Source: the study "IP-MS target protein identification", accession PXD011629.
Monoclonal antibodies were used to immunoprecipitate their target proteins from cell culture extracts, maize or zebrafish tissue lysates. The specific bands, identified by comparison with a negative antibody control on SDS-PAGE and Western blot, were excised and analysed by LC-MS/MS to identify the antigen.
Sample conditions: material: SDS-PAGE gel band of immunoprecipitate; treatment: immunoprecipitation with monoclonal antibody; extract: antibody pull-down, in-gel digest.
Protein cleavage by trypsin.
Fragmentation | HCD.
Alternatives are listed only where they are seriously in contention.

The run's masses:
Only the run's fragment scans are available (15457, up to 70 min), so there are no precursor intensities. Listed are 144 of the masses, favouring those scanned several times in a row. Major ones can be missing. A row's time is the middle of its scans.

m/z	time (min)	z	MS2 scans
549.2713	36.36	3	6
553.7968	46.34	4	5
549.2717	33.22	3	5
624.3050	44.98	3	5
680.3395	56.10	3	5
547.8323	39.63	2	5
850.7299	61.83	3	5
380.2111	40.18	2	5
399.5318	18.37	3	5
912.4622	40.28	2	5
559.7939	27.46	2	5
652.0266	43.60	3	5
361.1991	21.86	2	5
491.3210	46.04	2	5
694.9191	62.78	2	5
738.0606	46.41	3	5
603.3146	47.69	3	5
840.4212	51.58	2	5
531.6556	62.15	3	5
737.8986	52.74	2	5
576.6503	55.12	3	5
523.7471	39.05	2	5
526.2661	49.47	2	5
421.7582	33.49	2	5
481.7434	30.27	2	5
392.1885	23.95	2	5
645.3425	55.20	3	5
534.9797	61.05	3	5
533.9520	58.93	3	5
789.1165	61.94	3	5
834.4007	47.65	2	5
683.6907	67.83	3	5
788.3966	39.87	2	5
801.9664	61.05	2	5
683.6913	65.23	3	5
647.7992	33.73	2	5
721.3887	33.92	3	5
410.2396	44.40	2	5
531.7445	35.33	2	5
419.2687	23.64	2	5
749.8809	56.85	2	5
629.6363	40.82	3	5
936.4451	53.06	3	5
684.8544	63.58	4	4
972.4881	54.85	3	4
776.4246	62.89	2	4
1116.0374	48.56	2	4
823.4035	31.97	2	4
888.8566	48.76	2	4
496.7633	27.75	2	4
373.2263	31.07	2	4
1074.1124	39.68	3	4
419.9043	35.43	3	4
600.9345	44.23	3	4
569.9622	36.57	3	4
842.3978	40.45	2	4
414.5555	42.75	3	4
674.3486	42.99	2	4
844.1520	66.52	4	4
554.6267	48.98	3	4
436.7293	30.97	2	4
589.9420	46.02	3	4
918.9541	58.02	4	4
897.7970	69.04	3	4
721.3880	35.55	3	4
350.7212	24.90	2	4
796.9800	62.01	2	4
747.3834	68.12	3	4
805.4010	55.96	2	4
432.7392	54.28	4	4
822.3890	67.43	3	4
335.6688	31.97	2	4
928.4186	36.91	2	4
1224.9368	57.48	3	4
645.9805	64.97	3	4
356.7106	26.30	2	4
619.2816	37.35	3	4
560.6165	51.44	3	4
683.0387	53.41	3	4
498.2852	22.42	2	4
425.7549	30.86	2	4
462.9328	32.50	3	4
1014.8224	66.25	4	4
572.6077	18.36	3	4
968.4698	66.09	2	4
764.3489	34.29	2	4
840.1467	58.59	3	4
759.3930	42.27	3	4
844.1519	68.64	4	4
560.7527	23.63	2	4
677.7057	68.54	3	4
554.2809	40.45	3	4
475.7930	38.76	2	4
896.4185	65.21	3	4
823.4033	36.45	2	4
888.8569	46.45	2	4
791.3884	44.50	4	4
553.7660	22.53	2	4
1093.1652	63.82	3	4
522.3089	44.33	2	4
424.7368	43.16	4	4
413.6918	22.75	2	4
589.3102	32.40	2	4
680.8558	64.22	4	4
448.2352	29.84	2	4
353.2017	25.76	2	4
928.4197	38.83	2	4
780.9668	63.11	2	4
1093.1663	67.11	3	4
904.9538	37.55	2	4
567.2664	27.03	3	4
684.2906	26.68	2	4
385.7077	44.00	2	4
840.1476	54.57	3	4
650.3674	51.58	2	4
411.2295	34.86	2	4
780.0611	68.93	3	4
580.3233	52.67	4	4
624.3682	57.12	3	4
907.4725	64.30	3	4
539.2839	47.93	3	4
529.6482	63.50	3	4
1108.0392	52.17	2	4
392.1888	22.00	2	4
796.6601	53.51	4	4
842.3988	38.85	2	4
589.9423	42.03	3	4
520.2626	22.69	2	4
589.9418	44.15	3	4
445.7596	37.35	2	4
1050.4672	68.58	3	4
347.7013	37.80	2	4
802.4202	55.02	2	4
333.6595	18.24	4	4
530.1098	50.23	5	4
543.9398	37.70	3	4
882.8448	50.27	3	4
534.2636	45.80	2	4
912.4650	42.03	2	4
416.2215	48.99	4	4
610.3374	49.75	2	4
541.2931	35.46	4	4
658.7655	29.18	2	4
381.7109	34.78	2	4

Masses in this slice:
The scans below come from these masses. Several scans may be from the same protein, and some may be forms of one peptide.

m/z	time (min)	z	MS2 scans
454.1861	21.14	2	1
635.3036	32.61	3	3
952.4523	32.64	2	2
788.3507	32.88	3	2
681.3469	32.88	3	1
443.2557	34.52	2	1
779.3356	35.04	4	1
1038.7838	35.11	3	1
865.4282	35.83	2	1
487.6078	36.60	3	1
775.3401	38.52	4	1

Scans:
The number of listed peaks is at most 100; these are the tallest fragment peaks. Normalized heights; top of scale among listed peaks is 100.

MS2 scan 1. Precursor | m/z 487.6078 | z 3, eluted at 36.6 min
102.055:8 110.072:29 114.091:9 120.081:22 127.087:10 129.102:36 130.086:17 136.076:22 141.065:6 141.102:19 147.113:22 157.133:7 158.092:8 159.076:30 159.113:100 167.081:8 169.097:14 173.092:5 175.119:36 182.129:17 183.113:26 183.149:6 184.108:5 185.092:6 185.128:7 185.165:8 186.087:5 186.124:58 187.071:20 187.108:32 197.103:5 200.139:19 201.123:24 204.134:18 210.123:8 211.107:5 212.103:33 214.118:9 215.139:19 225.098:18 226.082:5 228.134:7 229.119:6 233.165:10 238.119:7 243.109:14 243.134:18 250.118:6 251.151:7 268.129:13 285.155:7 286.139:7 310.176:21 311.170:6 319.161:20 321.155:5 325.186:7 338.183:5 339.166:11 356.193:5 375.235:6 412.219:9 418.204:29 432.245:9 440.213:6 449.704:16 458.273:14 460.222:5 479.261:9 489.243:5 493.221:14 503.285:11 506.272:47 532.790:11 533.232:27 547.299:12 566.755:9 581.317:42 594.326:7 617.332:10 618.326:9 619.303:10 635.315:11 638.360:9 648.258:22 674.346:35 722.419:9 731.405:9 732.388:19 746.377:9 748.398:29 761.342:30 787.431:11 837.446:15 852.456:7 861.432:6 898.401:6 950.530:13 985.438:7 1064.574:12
Peak labels:
147.11 y1
310.18 y2
594.33 y5
722.42 y6
837.45 y7
950.53 y8
1064.57 y9
532.79 y9²⁺
581.32 y10²⁺
187.11 b2
129.10 y1-H2O
130.09 y1-NH3
169.10 b2-H2O
159.11 a2
285.16 internal-NAV
325.19 internal-IPN
440.21 internal-PNID
136.08 imm(Y)
Interpretation: SVIPNIDKNAVYK
Probability: 99%
Protein: A-kinase anchor protein 11 (AKAP11, Q9UKA4, Homo sapiens)
Apparently also in the isolation window: NVLFSHLDDNER, charge 3, m/z 486.90; its peaks: y1 175.12, b2 214.12, y3 418.20, y4 533.23, y5 648.26, y6 761.34, y7 898.40, y8 985.44

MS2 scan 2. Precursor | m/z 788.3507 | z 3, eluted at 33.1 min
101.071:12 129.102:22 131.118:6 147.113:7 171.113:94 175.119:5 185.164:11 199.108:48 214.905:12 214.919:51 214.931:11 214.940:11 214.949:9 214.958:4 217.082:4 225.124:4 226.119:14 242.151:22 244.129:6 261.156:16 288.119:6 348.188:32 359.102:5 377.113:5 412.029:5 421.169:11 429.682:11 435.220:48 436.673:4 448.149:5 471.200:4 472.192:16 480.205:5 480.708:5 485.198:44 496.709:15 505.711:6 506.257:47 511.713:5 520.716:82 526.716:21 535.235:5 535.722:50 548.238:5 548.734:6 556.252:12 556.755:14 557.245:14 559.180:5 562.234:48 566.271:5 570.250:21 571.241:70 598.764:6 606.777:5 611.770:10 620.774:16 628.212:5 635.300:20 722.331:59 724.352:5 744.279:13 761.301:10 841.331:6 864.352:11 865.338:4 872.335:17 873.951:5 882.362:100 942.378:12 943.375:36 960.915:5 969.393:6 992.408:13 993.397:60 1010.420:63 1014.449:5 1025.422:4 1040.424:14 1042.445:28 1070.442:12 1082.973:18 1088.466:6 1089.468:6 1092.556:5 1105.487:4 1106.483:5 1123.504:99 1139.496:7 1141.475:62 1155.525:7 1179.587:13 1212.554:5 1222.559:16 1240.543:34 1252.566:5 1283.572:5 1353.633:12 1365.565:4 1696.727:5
Peak labels:
147.11 y1
261.16 y2
348.19 y3
435.22 y4
506.26 y5
635.30 y6
722.33 y7
882.36 y8
1010.42 y9
505.71 y9²⁺
1123.50 y10
1696.73 y15
960.92 y17²⁺
1082.97 y19²⁺
199.11 b2
942.38 b8
1070.44 b9
535.72 b9²⁺
1141.48 b10
571.24 b10²⁺
1240.54 b11
620.77 b11²⁺
1353.63 b12
129.10 y1-H2O
244.13 y2-NH3
864.35 y8-H2O
865.34 y8-NH3
992.41 y9-H2O
993.40 y9-NH3
496.71 y9-H2O²⁺
1105.49 y10-H2O
1106.48 y10-NH3
526.72 b9-H2O²⁺
562.23 b10-H2O²⁺
611.77 b11-H2O²⁺
171.11 a2
1042.45 a9
1212.55 a11
217.08 internal-SE
242.15 internal-LQ
288.12 internal-SEA
359.10 internal-C(cam)SE-H2O
377.11 internal-C(cam)SE
448.15 internal-C(cam)SEA
566.27 internal-PPFSH
744.28 internal-PFSHC(cam)D
101.07 imm(Q)
Interpretation: TPPFSHC(cam)DQAVLQC(cam)SEASSNK
Probability: 99%
Protein: A-kinase anchor protein 11 (AKAP11, Q9UKA4, Homo sapiens)

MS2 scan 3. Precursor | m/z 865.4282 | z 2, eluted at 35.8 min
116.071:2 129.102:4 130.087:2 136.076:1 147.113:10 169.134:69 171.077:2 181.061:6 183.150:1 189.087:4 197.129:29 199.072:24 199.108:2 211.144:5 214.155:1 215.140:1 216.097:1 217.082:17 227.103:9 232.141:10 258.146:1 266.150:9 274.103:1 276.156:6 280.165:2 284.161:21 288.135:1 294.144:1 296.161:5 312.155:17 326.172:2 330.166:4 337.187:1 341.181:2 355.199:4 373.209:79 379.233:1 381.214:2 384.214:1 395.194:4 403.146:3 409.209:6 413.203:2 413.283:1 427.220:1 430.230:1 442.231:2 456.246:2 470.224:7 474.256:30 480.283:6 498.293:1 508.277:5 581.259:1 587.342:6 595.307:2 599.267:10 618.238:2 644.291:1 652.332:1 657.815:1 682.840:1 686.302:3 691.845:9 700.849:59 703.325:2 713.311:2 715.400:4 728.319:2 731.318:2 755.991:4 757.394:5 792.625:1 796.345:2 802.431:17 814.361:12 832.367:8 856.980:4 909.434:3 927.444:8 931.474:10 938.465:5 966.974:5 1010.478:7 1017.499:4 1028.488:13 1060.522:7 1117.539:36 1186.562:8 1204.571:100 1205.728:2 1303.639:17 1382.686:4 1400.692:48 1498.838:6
Peak labels:
147.11 y1
276.16 y2
373.21 y3
474.26 y4
587.34 y5
715.40 y6
802.43 y7
931.47 y8
1060.52 y9
1117.54 y10
1204.57 y11
1303.64 y12
1400.69 y13
700.85 y13²⁺
757.39 y14²⁺
217.08 b2
330.17 b3
427.22 b4
129.10 y1-H2O
130.09 y1-NH3
258.15 y2-H2O
355.20 y3-H2O
456.25 y4-H2O
1186.56 y11-H2O
1382.69 y13-H2O
691.85 y13-H2O²⁺
199.07 b2-H2O
312.16 b3-H2O
409.21 b4-H2O
508.28 b5-H2O
595.31 b6-H2O
189.09 a2
169.13 internal-PV-CO
183.15 internal-LP-CO
197.13 internal-PV
199.11 internal-TP
211.14 internal-LP
215.14 internal-LT
216.10 internal-SQ
227.10 internal-PE
266.15 internal-PVS-H2O
274.10 internal-SGE
284.16 internal-PVS
341.18 internal-PVSG
403.15 internal-SGEE
430.23 internal-SQLT
470.22 internal-PVSGE
599.27 internal-PVSGEE
Interpretation: ESLPVSGEESQLTPEK
Probability: 99%
Protein: A-kinase anchor protein 11 (AKAP11, Q9UKA4, Homo sapiens)

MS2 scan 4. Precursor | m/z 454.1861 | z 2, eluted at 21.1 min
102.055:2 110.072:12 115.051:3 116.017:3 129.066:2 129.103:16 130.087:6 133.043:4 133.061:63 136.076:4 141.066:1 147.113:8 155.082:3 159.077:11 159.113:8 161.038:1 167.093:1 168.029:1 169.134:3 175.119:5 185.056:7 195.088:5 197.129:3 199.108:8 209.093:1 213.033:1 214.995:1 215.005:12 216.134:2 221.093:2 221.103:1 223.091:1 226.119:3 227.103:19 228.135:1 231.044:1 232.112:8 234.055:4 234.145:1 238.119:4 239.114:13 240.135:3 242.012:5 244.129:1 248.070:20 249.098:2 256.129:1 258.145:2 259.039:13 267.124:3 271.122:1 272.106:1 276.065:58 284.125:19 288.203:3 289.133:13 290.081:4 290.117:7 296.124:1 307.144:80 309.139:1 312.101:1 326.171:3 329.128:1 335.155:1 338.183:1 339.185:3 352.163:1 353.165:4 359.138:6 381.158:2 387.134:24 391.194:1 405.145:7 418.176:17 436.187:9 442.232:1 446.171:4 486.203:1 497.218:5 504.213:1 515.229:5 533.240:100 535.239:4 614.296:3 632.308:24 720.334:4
Peak labels:
147.11 y1
307.14 y2
436.19 y3
533.24 y4
267.12 y4²⁺
632.31 y5
276.07 b2
129.10 y1-H2O
130.09 y1-NH3
289.13 y2-H2O
290.12 y2-NH3
418.18 y3-H2O
515.23 y4-H2O
614.30 y5-H2O
248.07 a2
169.13 internal-VP-CO
197.13 internal-VP
199.11 internal-PE-CO
209.09 internal-PE-H2O
227.10 internal-PE
290.08 internal-EC(cam)
326.17 internal-VPE
387.13 internal-PEC(cam)
486.20 internal-C(cam)VPE
102.06 imm(E)
133.04 imm(C(cam))
Interpretation: DC(cam)VPEC(cam)K
Probability: 99%
Protein: A-kinase anchor protein 11 (AKAP11, Q9UKA4, Homo sapiens)

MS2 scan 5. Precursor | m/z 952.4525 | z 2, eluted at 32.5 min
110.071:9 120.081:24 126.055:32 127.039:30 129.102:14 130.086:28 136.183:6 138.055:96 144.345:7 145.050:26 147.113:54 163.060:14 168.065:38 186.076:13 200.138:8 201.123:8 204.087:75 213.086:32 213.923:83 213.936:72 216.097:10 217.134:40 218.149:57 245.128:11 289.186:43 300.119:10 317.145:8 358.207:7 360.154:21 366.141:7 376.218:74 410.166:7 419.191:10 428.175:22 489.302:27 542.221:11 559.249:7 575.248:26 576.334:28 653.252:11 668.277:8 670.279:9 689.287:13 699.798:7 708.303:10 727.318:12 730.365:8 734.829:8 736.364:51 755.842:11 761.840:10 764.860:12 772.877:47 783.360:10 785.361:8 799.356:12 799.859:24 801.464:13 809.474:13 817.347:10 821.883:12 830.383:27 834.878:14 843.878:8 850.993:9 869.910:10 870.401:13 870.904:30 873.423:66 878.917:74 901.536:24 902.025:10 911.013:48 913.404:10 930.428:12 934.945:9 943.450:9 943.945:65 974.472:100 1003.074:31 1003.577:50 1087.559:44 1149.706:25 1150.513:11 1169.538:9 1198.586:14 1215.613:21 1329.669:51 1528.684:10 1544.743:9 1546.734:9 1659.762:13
Peak labels:
147.11 y1
218.15 y2
289.19 y3
376.22 y4
489.30 y5
576.33 y6
736.36 y7
873.42 y8
974.47 y9
1087.56 y10
1215.61 y11
1544.74 y14
772.88 y14²⁺
1659.76 y15
830.38 y15²⁺
878.92 y16²⁺
245.13 b2
360.15 b3
575.25 b5
689.29 b6
817.35 b7
930.43 b8
708.30 b12²⁺
1528.68 b13
843.88 b15²⁺
129.10 y1-H2O
130.09 y1-NH3
200.14 y2-H2O
201.12 y2-NH3
358.21 y4-H2O
1198.59 y11-NH3
821.88 y15-NH3²⁺
869.91 y16-H2O²⁺
913.40 b8-NH3
755.84 b13-H2O²⁺
799.36 b14-H2O²⁺
834.88 b15-H2O²⁺
217.13 a2
943.45 p-H2O²⁺
943.95 p-NH3²⁺
213.09 internal-PD
216.10 internal-SQ
300.12 internal-PDS
428.18 internal-PDSQ
542.22 internal-PDSQN
670.28 internal-PDSQNQ
110.07 imm(H)
120.08 imm(F)
Interpretation: FPDSQNQLTHC(cam)SLSAAK
Probability: 99%
Protein: A-kinase anchor protein 11 (AKAP11, Q9UKA4, Homo sapiens)

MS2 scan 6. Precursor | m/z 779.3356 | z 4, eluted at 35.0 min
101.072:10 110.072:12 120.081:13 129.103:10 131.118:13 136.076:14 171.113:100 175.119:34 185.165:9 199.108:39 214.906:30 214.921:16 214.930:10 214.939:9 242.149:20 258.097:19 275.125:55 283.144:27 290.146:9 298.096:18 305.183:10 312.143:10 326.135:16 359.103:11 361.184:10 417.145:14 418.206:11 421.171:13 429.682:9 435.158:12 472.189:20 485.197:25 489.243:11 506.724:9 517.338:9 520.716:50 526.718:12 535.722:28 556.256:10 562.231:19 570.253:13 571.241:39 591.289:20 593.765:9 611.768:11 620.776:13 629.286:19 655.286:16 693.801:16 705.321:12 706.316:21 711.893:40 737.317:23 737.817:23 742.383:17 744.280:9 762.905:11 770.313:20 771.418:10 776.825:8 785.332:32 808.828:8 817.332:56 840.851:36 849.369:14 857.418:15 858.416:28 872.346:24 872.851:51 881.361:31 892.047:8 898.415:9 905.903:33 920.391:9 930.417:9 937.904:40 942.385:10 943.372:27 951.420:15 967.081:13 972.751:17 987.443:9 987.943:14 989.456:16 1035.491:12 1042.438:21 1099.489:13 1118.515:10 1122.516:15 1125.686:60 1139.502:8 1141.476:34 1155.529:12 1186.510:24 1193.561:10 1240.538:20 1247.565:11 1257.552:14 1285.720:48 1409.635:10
Compared with scan 2, this peptide measures about 751.28 Da heavier. Recurring here: scan 2's b2, b8, b9²⁺, b10, b10²⁺, b11 and b11²⁺. Shifted by that mass, divided by the ion's charge: scan 2's y1 to 898.42 (y7 here), y3 to 1099.49 (y9 here), y4 to 1186.51 (y10 here), y5 to 1257.55 (y11 here), y9²⁺ to 881.36 (y15²⁺ here).
Peak labels:
175.12 y1
290.15 y2
361.18 y3
655.29 y5
770.31 y6
898.42 y7
506.72 y8²⁺
1099.49 y9
1186.51 y10
593.77 y10²⁺
1257.55 y11
629.29 y11²⁺
693.80 y12²⁺
737.32 y13²⁺
817.33 y14²⁺
881.36 y15²⁺
937.90 y16²⁺
987.44 y17²⁺
972.75 y25³⁺
199.11 b2
942.39 b8
535.72 b9²⁺
1141.48 b10
571.24 b10²⁺
1240.54 b11
620.78 b11²⁺
591.29 y5-CH4SO
706.32 y6-CH4SO
1035.49 y9-CH4SO
1122.52 y10-CH4SO
1193.56 y11-CH4SO
1409.64 y13-CH4SO
705.32 y13-CH4SO²⁺
785.33 y14-CH4SO²⁺
808.83 y14-NH3²⁺
849.37 y15-CH4SO²⁺
872.35 y15-H2O²⁺
872.85 y15-NH3²⁺
905.90 y16-CH4SO²⁺
526.72 b9-H2O²⁺
562.23 b10-H2O²⁺
611.77 b11-H2O²⁺
920.39 b16-H2O²⁺
171.11 a2
242.15 internal-LQ
298.10 internal-HC(cam)
744.28 internal-PFSHC(cam)D
101.07 imm(Q)
110.07 imm(H)
120.08 imm(F)
737.82 y13²⁺ 13C
987.94 y17²⁺ 13C
Interpretation: TPPFSHC(cam)DQAVLQC(cam)SEASSNKDM(ox)FADR
Probability: 99%
Protein: A-kinase anchor protein 11 (AKAP11, Q9UKA4, Homo sapiens)

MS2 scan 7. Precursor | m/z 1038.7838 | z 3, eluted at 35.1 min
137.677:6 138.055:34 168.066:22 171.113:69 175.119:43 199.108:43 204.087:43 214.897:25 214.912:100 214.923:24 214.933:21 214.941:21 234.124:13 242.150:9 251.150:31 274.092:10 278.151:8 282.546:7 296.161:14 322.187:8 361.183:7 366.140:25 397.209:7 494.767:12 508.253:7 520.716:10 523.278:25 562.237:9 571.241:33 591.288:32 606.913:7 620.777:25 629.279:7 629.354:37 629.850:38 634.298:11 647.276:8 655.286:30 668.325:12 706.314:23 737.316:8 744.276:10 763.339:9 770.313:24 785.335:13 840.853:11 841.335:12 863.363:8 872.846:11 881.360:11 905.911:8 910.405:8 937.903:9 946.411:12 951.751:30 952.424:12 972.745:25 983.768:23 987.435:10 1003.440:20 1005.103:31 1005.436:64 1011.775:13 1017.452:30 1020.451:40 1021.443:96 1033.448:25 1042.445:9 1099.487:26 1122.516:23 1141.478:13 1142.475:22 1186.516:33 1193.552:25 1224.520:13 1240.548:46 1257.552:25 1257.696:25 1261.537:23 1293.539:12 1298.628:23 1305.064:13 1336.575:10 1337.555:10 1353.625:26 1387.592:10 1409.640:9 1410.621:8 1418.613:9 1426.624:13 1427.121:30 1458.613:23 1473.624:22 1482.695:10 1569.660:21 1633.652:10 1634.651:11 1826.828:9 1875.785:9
Same neutral mass as scan 6, at another charge and at about the same time. The peaks in common include that scan's y10, y11, y11²⁺, y13²⁺, y15²⁺, y16²⁺, y17²⁺ and y25³⁺.
Peak labels:
175.12 y1
361.18 y3
508.25 y4
655.29 y5
770.31 y6
1099.49 y9
1186.52 y10
1257.55 y11
629.28 y11²⁺
1473.62 y13
737.32 y13²⁺
1633.65 y14
881.36 y15²⁺
937.90 y16²⁺
987.44 y17²⁺
1224.52 y21²⁺
1336.58 y23²⁺
1458.61 y25²⁺
972.75 y25³⁺
1005.10 y26³⁺
199.11 b2
296.16 b3
1141.48 b10
571.24 b10²⁺
1240.55 b11
620.78 b11²⁺
1353.63 b12
591.29 y5-CH4SO
706.31 y6-CH4SO
1122.52 y10-CH4SO
1193.55 y11-CH4SO
1569.66 y14-CH4SO
872.85 y15-NH3²⁺
905.91 y16-CH4SO²⁺
1426.62 y25-CH4SO²⁺
278.15 b3-H2O
562.24 b10-H2O²⁺
171.11 a2
1017.45 p-CH4SO³⁺
744.28 internal-PFSHC(cam)D
1005.44 y26³⁺ 13C
1427.12 y25-CH4SO²⁺ 13C
1634.65 y14 13C
Interpretation: TPPFSHC(cam)DQAVLQC(cam)SEASSNKDM(ox)FADR
Probability: 99%
Protein: A-kinase anchor protein 11 (AKAP11, Q9UKA4, Homo sapiens)

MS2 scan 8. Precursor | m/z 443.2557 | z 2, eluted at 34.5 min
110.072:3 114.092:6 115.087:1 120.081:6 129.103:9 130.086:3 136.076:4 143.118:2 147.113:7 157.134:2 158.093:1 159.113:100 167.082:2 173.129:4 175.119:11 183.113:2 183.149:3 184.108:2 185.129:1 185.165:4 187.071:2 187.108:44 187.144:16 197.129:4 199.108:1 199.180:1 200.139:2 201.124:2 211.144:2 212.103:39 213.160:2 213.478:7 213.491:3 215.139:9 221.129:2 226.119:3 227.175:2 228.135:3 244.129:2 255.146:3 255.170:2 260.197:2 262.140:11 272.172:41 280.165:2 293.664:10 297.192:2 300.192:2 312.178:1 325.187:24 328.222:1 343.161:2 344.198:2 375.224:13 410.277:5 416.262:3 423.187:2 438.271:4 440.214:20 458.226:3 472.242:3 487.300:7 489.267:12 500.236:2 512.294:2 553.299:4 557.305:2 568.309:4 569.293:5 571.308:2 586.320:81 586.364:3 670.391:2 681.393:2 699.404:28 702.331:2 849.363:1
Compared with scan 1, this peptide measures about 575.30 Da lighter. Shared peaks include that scan's b2 and y1. Shifted by that mass, divided by the ion's charge: that scan's y7 to 262.14 (y2 here), y8 to 375.22 (y3 here), y9 to 489.27 (y4 here), y10²⁺ to 293.66 (y5²⁺ here).
Peak labels:
147.11 y1
262.14 y2
375.22 y3
489.27 y4
586.32 y5
293.66 y5²⁺
699.40 y6
187.11 b2
300.19 b3
129.10 y1-H2O
130.09 y1-NH3
244.13 y2-H2O
472.24 y4-NH3
568.31 y5-H2O
569.29 y5-NH3
681.39 y6-H2O
159.11 a2
183.15 internal-IP-CO
184.11 internal-PN-CO
185.17 internal-VI-CO
200.14 internal-NI-CO
211.14 internal-IP
212.10 internal-PN
213.16 internal-VI
228.14 internal-NI
325.19 internal-IPN
343.16 internal-NID
438.27 internal-IPNI
440.21 internal-PNID
Interpretation: SVIPNIDK
Probability: 99%
Protein: A-kinase anchor protein 11 (AKAP11, Q9UKA4, Homo sapiens)

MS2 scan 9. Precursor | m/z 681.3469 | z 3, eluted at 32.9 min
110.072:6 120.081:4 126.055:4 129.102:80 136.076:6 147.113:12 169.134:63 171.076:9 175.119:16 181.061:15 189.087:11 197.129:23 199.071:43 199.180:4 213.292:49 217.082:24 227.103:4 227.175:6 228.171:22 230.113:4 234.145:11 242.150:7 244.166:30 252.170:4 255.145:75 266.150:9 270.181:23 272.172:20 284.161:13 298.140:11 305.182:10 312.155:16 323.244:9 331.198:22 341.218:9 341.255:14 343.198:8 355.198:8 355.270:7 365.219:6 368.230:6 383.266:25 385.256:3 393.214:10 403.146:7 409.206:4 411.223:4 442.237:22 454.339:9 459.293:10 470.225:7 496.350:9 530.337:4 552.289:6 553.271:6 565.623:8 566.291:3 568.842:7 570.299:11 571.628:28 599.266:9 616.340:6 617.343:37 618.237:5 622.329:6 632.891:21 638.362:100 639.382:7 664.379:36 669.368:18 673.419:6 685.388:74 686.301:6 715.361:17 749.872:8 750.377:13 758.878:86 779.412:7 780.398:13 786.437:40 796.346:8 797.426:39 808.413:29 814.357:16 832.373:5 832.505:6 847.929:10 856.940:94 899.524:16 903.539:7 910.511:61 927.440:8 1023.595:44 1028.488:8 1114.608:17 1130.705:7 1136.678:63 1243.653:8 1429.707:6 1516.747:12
Relative to scan 3, the neutral mass is about 312.18 Da heavier. Recurring here: that scan's b2 and y1. Shifted by that mass: scan 3's y3 to 685.39 (y6 here), y4 to 786.44 (y7 here), y5 to 899.52 (y8 here), y7 to 1114.61 (y10 here), y8 to 1243.65 (y11 here).
Peak labels:
147.11 y1
244.17 y2
331.20 y3
459.29 y4
685.39 y6
343.20 y6²⁺
786.44 y7
899.52 y8
1114.61 y10
1243.65 y11
622.33 y11²⁺
1429.71 y13
715.36 y13²⁺
1516.75 y14
758.88 y14²⁺
808.41 y15²⁺
856.94 y16²⁺
571.63 y16³⁺
217.08 b2
129.10 y1-H2O
749.87 y14-H2O²⁺
847.93 y16-H2O²⁺
199.07 b2-H2O
312.16 b3-H2O
409.21 b4-H2O
189.09 a2
266.15 internal-PVS-H2O
284.16 internal-PVS
355.20 internal-PEK
403.15 internal-SGEE
470.23 internal-PVSGE
599.27 internal-PVSGEE
750.38 y14-H2O²⁺ 13C
Interpretation: ESLPVSGEESQLTPEKSPK
Probability: 99%
Protein: A-kinase anchor protein 11 (AKAP11, Q9UKA4, Homo sapiens)

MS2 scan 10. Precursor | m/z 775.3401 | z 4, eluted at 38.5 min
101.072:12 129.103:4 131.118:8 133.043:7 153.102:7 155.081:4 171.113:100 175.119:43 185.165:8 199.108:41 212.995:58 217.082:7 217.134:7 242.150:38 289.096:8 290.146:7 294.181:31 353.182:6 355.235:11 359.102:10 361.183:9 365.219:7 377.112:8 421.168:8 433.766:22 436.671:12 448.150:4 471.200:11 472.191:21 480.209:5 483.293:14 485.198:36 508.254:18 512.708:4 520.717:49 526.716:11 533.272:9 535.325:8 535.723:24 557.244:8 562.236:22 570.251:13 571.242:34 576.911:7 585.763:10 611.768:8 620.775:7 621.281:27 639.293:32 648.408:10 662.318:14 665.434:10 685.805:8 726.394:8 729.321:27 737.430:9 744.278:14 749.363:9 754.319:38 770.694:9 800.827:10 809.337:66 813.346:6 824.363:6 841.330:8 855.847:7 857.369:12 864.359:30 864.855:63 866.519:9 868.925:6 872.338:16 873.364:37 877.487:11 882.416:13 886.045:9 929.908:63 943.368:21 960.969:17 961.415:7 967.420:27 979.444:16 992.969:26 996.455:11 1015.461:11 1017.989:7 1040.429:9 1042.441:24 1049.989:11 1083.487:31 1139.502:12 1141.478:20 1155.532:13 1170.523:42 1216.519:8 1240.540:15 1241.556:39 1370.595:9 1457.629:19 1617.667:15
Compared with scan 6, the neutral mass is about 15.98 Da lighter. Recurring here: that scan's b9²⁺, b10, b10²⁺, b11, b11²⁺, y1, y2 and y3. Shifted by that mass: scan 6's y5 to 639.29, y6 to 754.32, y7 to 882.42, y9 to 1083.49, y10 to 1170.52.
Peak labels:
175.12 y1
290.15 y2
361.18 y3
508.25 y4
639.29 y5
754.32 y6
882.42 y7
996.46 y8
1083.49 y9
1170.52 y10
585.76 y10²⁺
1241.56 y11
621.28 y11²⁺
1370.60 y12
685.81 y12²⁺
1457.63 y13
729.32 y13²⁺
1617.67 y14
809.34 y14²⁺
873.36 y15²⁺
929.91 y16²⁺
979.44 y17²⁺
1216.52 y21²⁺
886.05 y23³⁺
967.42 y25³⁺
199.11 b2
535.72 b9²⁺
1141.48 b10
571.24 b10²⁺
1240.54 b11
620.78 b11²⁺
800.83 y14-NH3²⁺
864.86 y15-NH3²⁺
526.72 b9-H2O²⁺
562.24 b10-H2O²⁺
611.77 b11-H2O²⁺
171.11 a2
217.08 internal-SE
242.15 internal-LQ
289.10 internal-QC(cam)
359.10 internal-C(cam)SE-H2O
377.11 internal-C(cam)SE
448.15 internal-C(cam)SEA
744.28 internal-PFSHC(cam)D
101.07 imm(Q)
133.04 imm(C(cam))
Interpretation: TPPFSHC(cam)DQAVLQC(cam)SEASSNKDMFADR
Probability: 99%
Protein: A-kinase anchor protein 11 (AKAP11, Q9UKA4, Homo sapiens)

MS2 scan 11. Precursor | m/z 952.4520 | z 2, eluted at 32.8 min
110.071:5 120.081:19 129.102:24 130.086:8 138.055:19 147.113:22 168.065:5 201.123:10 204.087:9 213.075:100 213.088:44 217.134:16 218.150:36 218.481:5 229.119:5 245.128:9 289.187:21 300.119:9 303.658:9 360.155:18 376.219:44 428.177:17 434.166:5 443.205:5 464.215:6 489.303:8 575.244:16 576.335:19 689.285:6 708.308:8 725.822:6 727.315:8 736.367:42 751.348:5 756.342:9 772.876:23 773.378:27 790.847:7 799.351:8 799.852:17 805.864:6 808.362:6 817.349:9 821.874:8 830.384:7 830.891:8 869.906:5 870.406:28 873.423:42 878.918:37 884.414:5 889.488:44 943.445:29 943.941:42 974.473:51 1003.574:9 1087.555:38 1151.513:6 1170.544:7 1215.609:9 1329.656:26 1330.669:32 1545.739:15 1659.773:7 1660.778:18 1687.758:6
The same precursor as scan 5 and at about the same time. Recurring here: scan 5's y8, y9, y10, y11, y14²⁺, y15, y15²⁺ and y16²⁺.
Peak labels:
147.11 y1
218.15 y2
289.19 y3
376.22 y4
489.30 y5
576.34 y6
736.37 y7
873.42 y8
974.47 y9
1087.56 y10
1215.61 y11
1329.66 y12
772.88 y14²⁺
1659.77 y15
830.38 y15²⁺
878.92 y16²⁺
245.13 b2
360.16 b3
575.24 b5
689.29 b6
817.35 b7
708.31 b12²⁺
808.36 b14²⁺
129.10 y1-H2O
130.09 y1-NH3
201.12 y2-NH3
821.87 y15-NH3²⁺
869.91 y16-H2O²⁺
1151.51 b10-NH3
799.85 b14-NH3²⁺
217.13 a2
943.45 p-H2O²⁺
943.94 p-NH3²⁺
213.09 internal-PD
300.12 internal-PDS
428.18 internal-PDSQ
110.07 imm(H)
120.08 imm(F)
773.38 y14²⁺ 13C
830.89 y15²⁺ 13C
1330.67 y12 13C
Interpretation: FPDSQNQLTHC(cam)SLSAAK
Probability: 99%
Protein: A-kinase anchor protein 11 (AKAP11, Q9UKA4, Homo sapiens)

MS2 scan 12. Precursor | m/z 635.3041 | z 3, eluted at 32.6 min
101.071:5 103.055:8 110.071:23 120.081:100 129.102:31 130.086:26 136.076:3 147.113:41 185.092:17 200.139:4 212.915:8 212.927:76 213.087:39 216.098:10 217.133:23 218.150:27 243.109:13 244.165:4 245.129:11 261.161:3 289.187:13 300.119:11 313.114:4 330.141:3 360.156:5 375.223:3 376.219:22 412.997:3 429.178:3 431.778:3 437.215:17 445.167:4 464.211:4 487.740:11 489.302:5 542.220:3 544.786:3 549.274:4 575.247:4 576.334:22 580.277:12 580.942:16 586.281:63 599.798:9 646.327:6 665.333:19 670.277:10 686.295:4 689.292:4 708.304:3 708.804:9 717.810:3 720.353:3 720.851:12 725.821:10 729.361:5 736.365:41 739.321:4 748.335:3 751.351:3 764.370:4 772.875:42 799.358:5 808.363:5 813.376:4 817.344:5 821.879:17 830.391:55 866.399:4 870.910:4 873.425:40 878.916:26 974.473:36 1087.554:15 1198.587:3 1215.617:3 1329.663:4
Same neutral mass as scan 5, at another charge and at about the same time. The peaks in common include scan 5's y7, y8, y9, y10, y11, y14²⁺, y15²⁺ and y16²⁺.
Peak labels:
147.11 y1
218.15 y2
289.19 y3
376.22 y4
489.30 y5
576.33 y6
736.37 y7
873.43 y8
437.22 y8²⁺
974.47 y9
487.74 y9²⁺
1087.55 y10
1215.62 y11
1329.66 y12
665.33 y12²⁺
729.36 y13²⁺
772.88 y14²⁺
830.39 y15²⁺
878.92 y16²⁺
586.28 y16³⁺
245.13 b2
360.16 b3
575.25 b5
689.29 b6
817.34 b7
708.30 b12²⁺
808.36 b14²⁺
129.10 y1-H2O
130.09 y1-NH3
200.14 y2-H2O
1198.59 y11-NH3
599.80 y11-NH3²⁺
720.35 y13-H2O²⁺
720.85 y13-NH3²⁺
764.37 y14-NH3²⁺
821.88 y15-NH3²⁺
429.18 b4-H2O
799.36 b14-H2O²⁺
217.13 a2
185.09 internal-PD-CO
213.09 internal-PD
216.10 internal-SQ
243.11 internal-QN
300.12 internal-PDS
330.14 internal-SQN
445.17 internal-DSQN
542.22 internal-PDSQN
670.28 internal-PDSQNQ
101.07 imm(Q)
110.07 imm(H)
120.08 imm(F)
Interpretation: FPDSQNQLTHC(cam)SLSAAK
Probability: 99%
Protein: A-kinase anchor protein 11 (AKAP11, Q9UKA4, Homo sapiens)

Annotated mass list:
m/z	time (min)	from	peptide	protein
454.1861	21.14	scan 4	DC(cam)VPEC(cam)K	AKAP11
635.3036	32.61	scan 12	FPDSQNQLTHC(cam)SLSAAK	AKAP11
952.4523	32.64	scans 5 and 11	FPDSQNQLTHC(cam)SLSAAK	AKAP11
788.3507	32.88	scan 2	TPPFSHC(cam)DQAVLQC(cam)SEASSNK	AKAP11
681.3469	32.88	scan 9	ESLPVSGEESQLTPEKSPK	AKAP11
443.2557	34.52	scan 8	SVIPNIDK	AKAP11
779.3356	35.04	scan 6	TPPFSHC(cam)DQAVLQC(cam)SEASSNKDM(ox)FADR	AKAP11
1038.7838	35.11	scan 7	TPPFSHC(cam)DQAVLQC(cam)SEASSNKDM(ox)FADR	AKAP11
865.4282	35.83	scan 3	ESLPVSGEESQLTPEK	AKAP11
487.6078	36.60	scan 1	SVIPNIDKNAVYK	AKAP11
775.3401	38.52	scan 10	TPPFSHC(cam)DQAVLQC(cam)SEASSNKDMFADR	AKAP11

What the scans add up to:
- Scans 1, 2, 3, 4, 5, 6, 7, 8, 9, 10, 11 and 12: 8 peptides of A-kinase anchor protein 11 (AKAP11, Q9UKA4, Homo sapiens). These scans cover residues 915-941 and 956-1011 of its 1901 residues.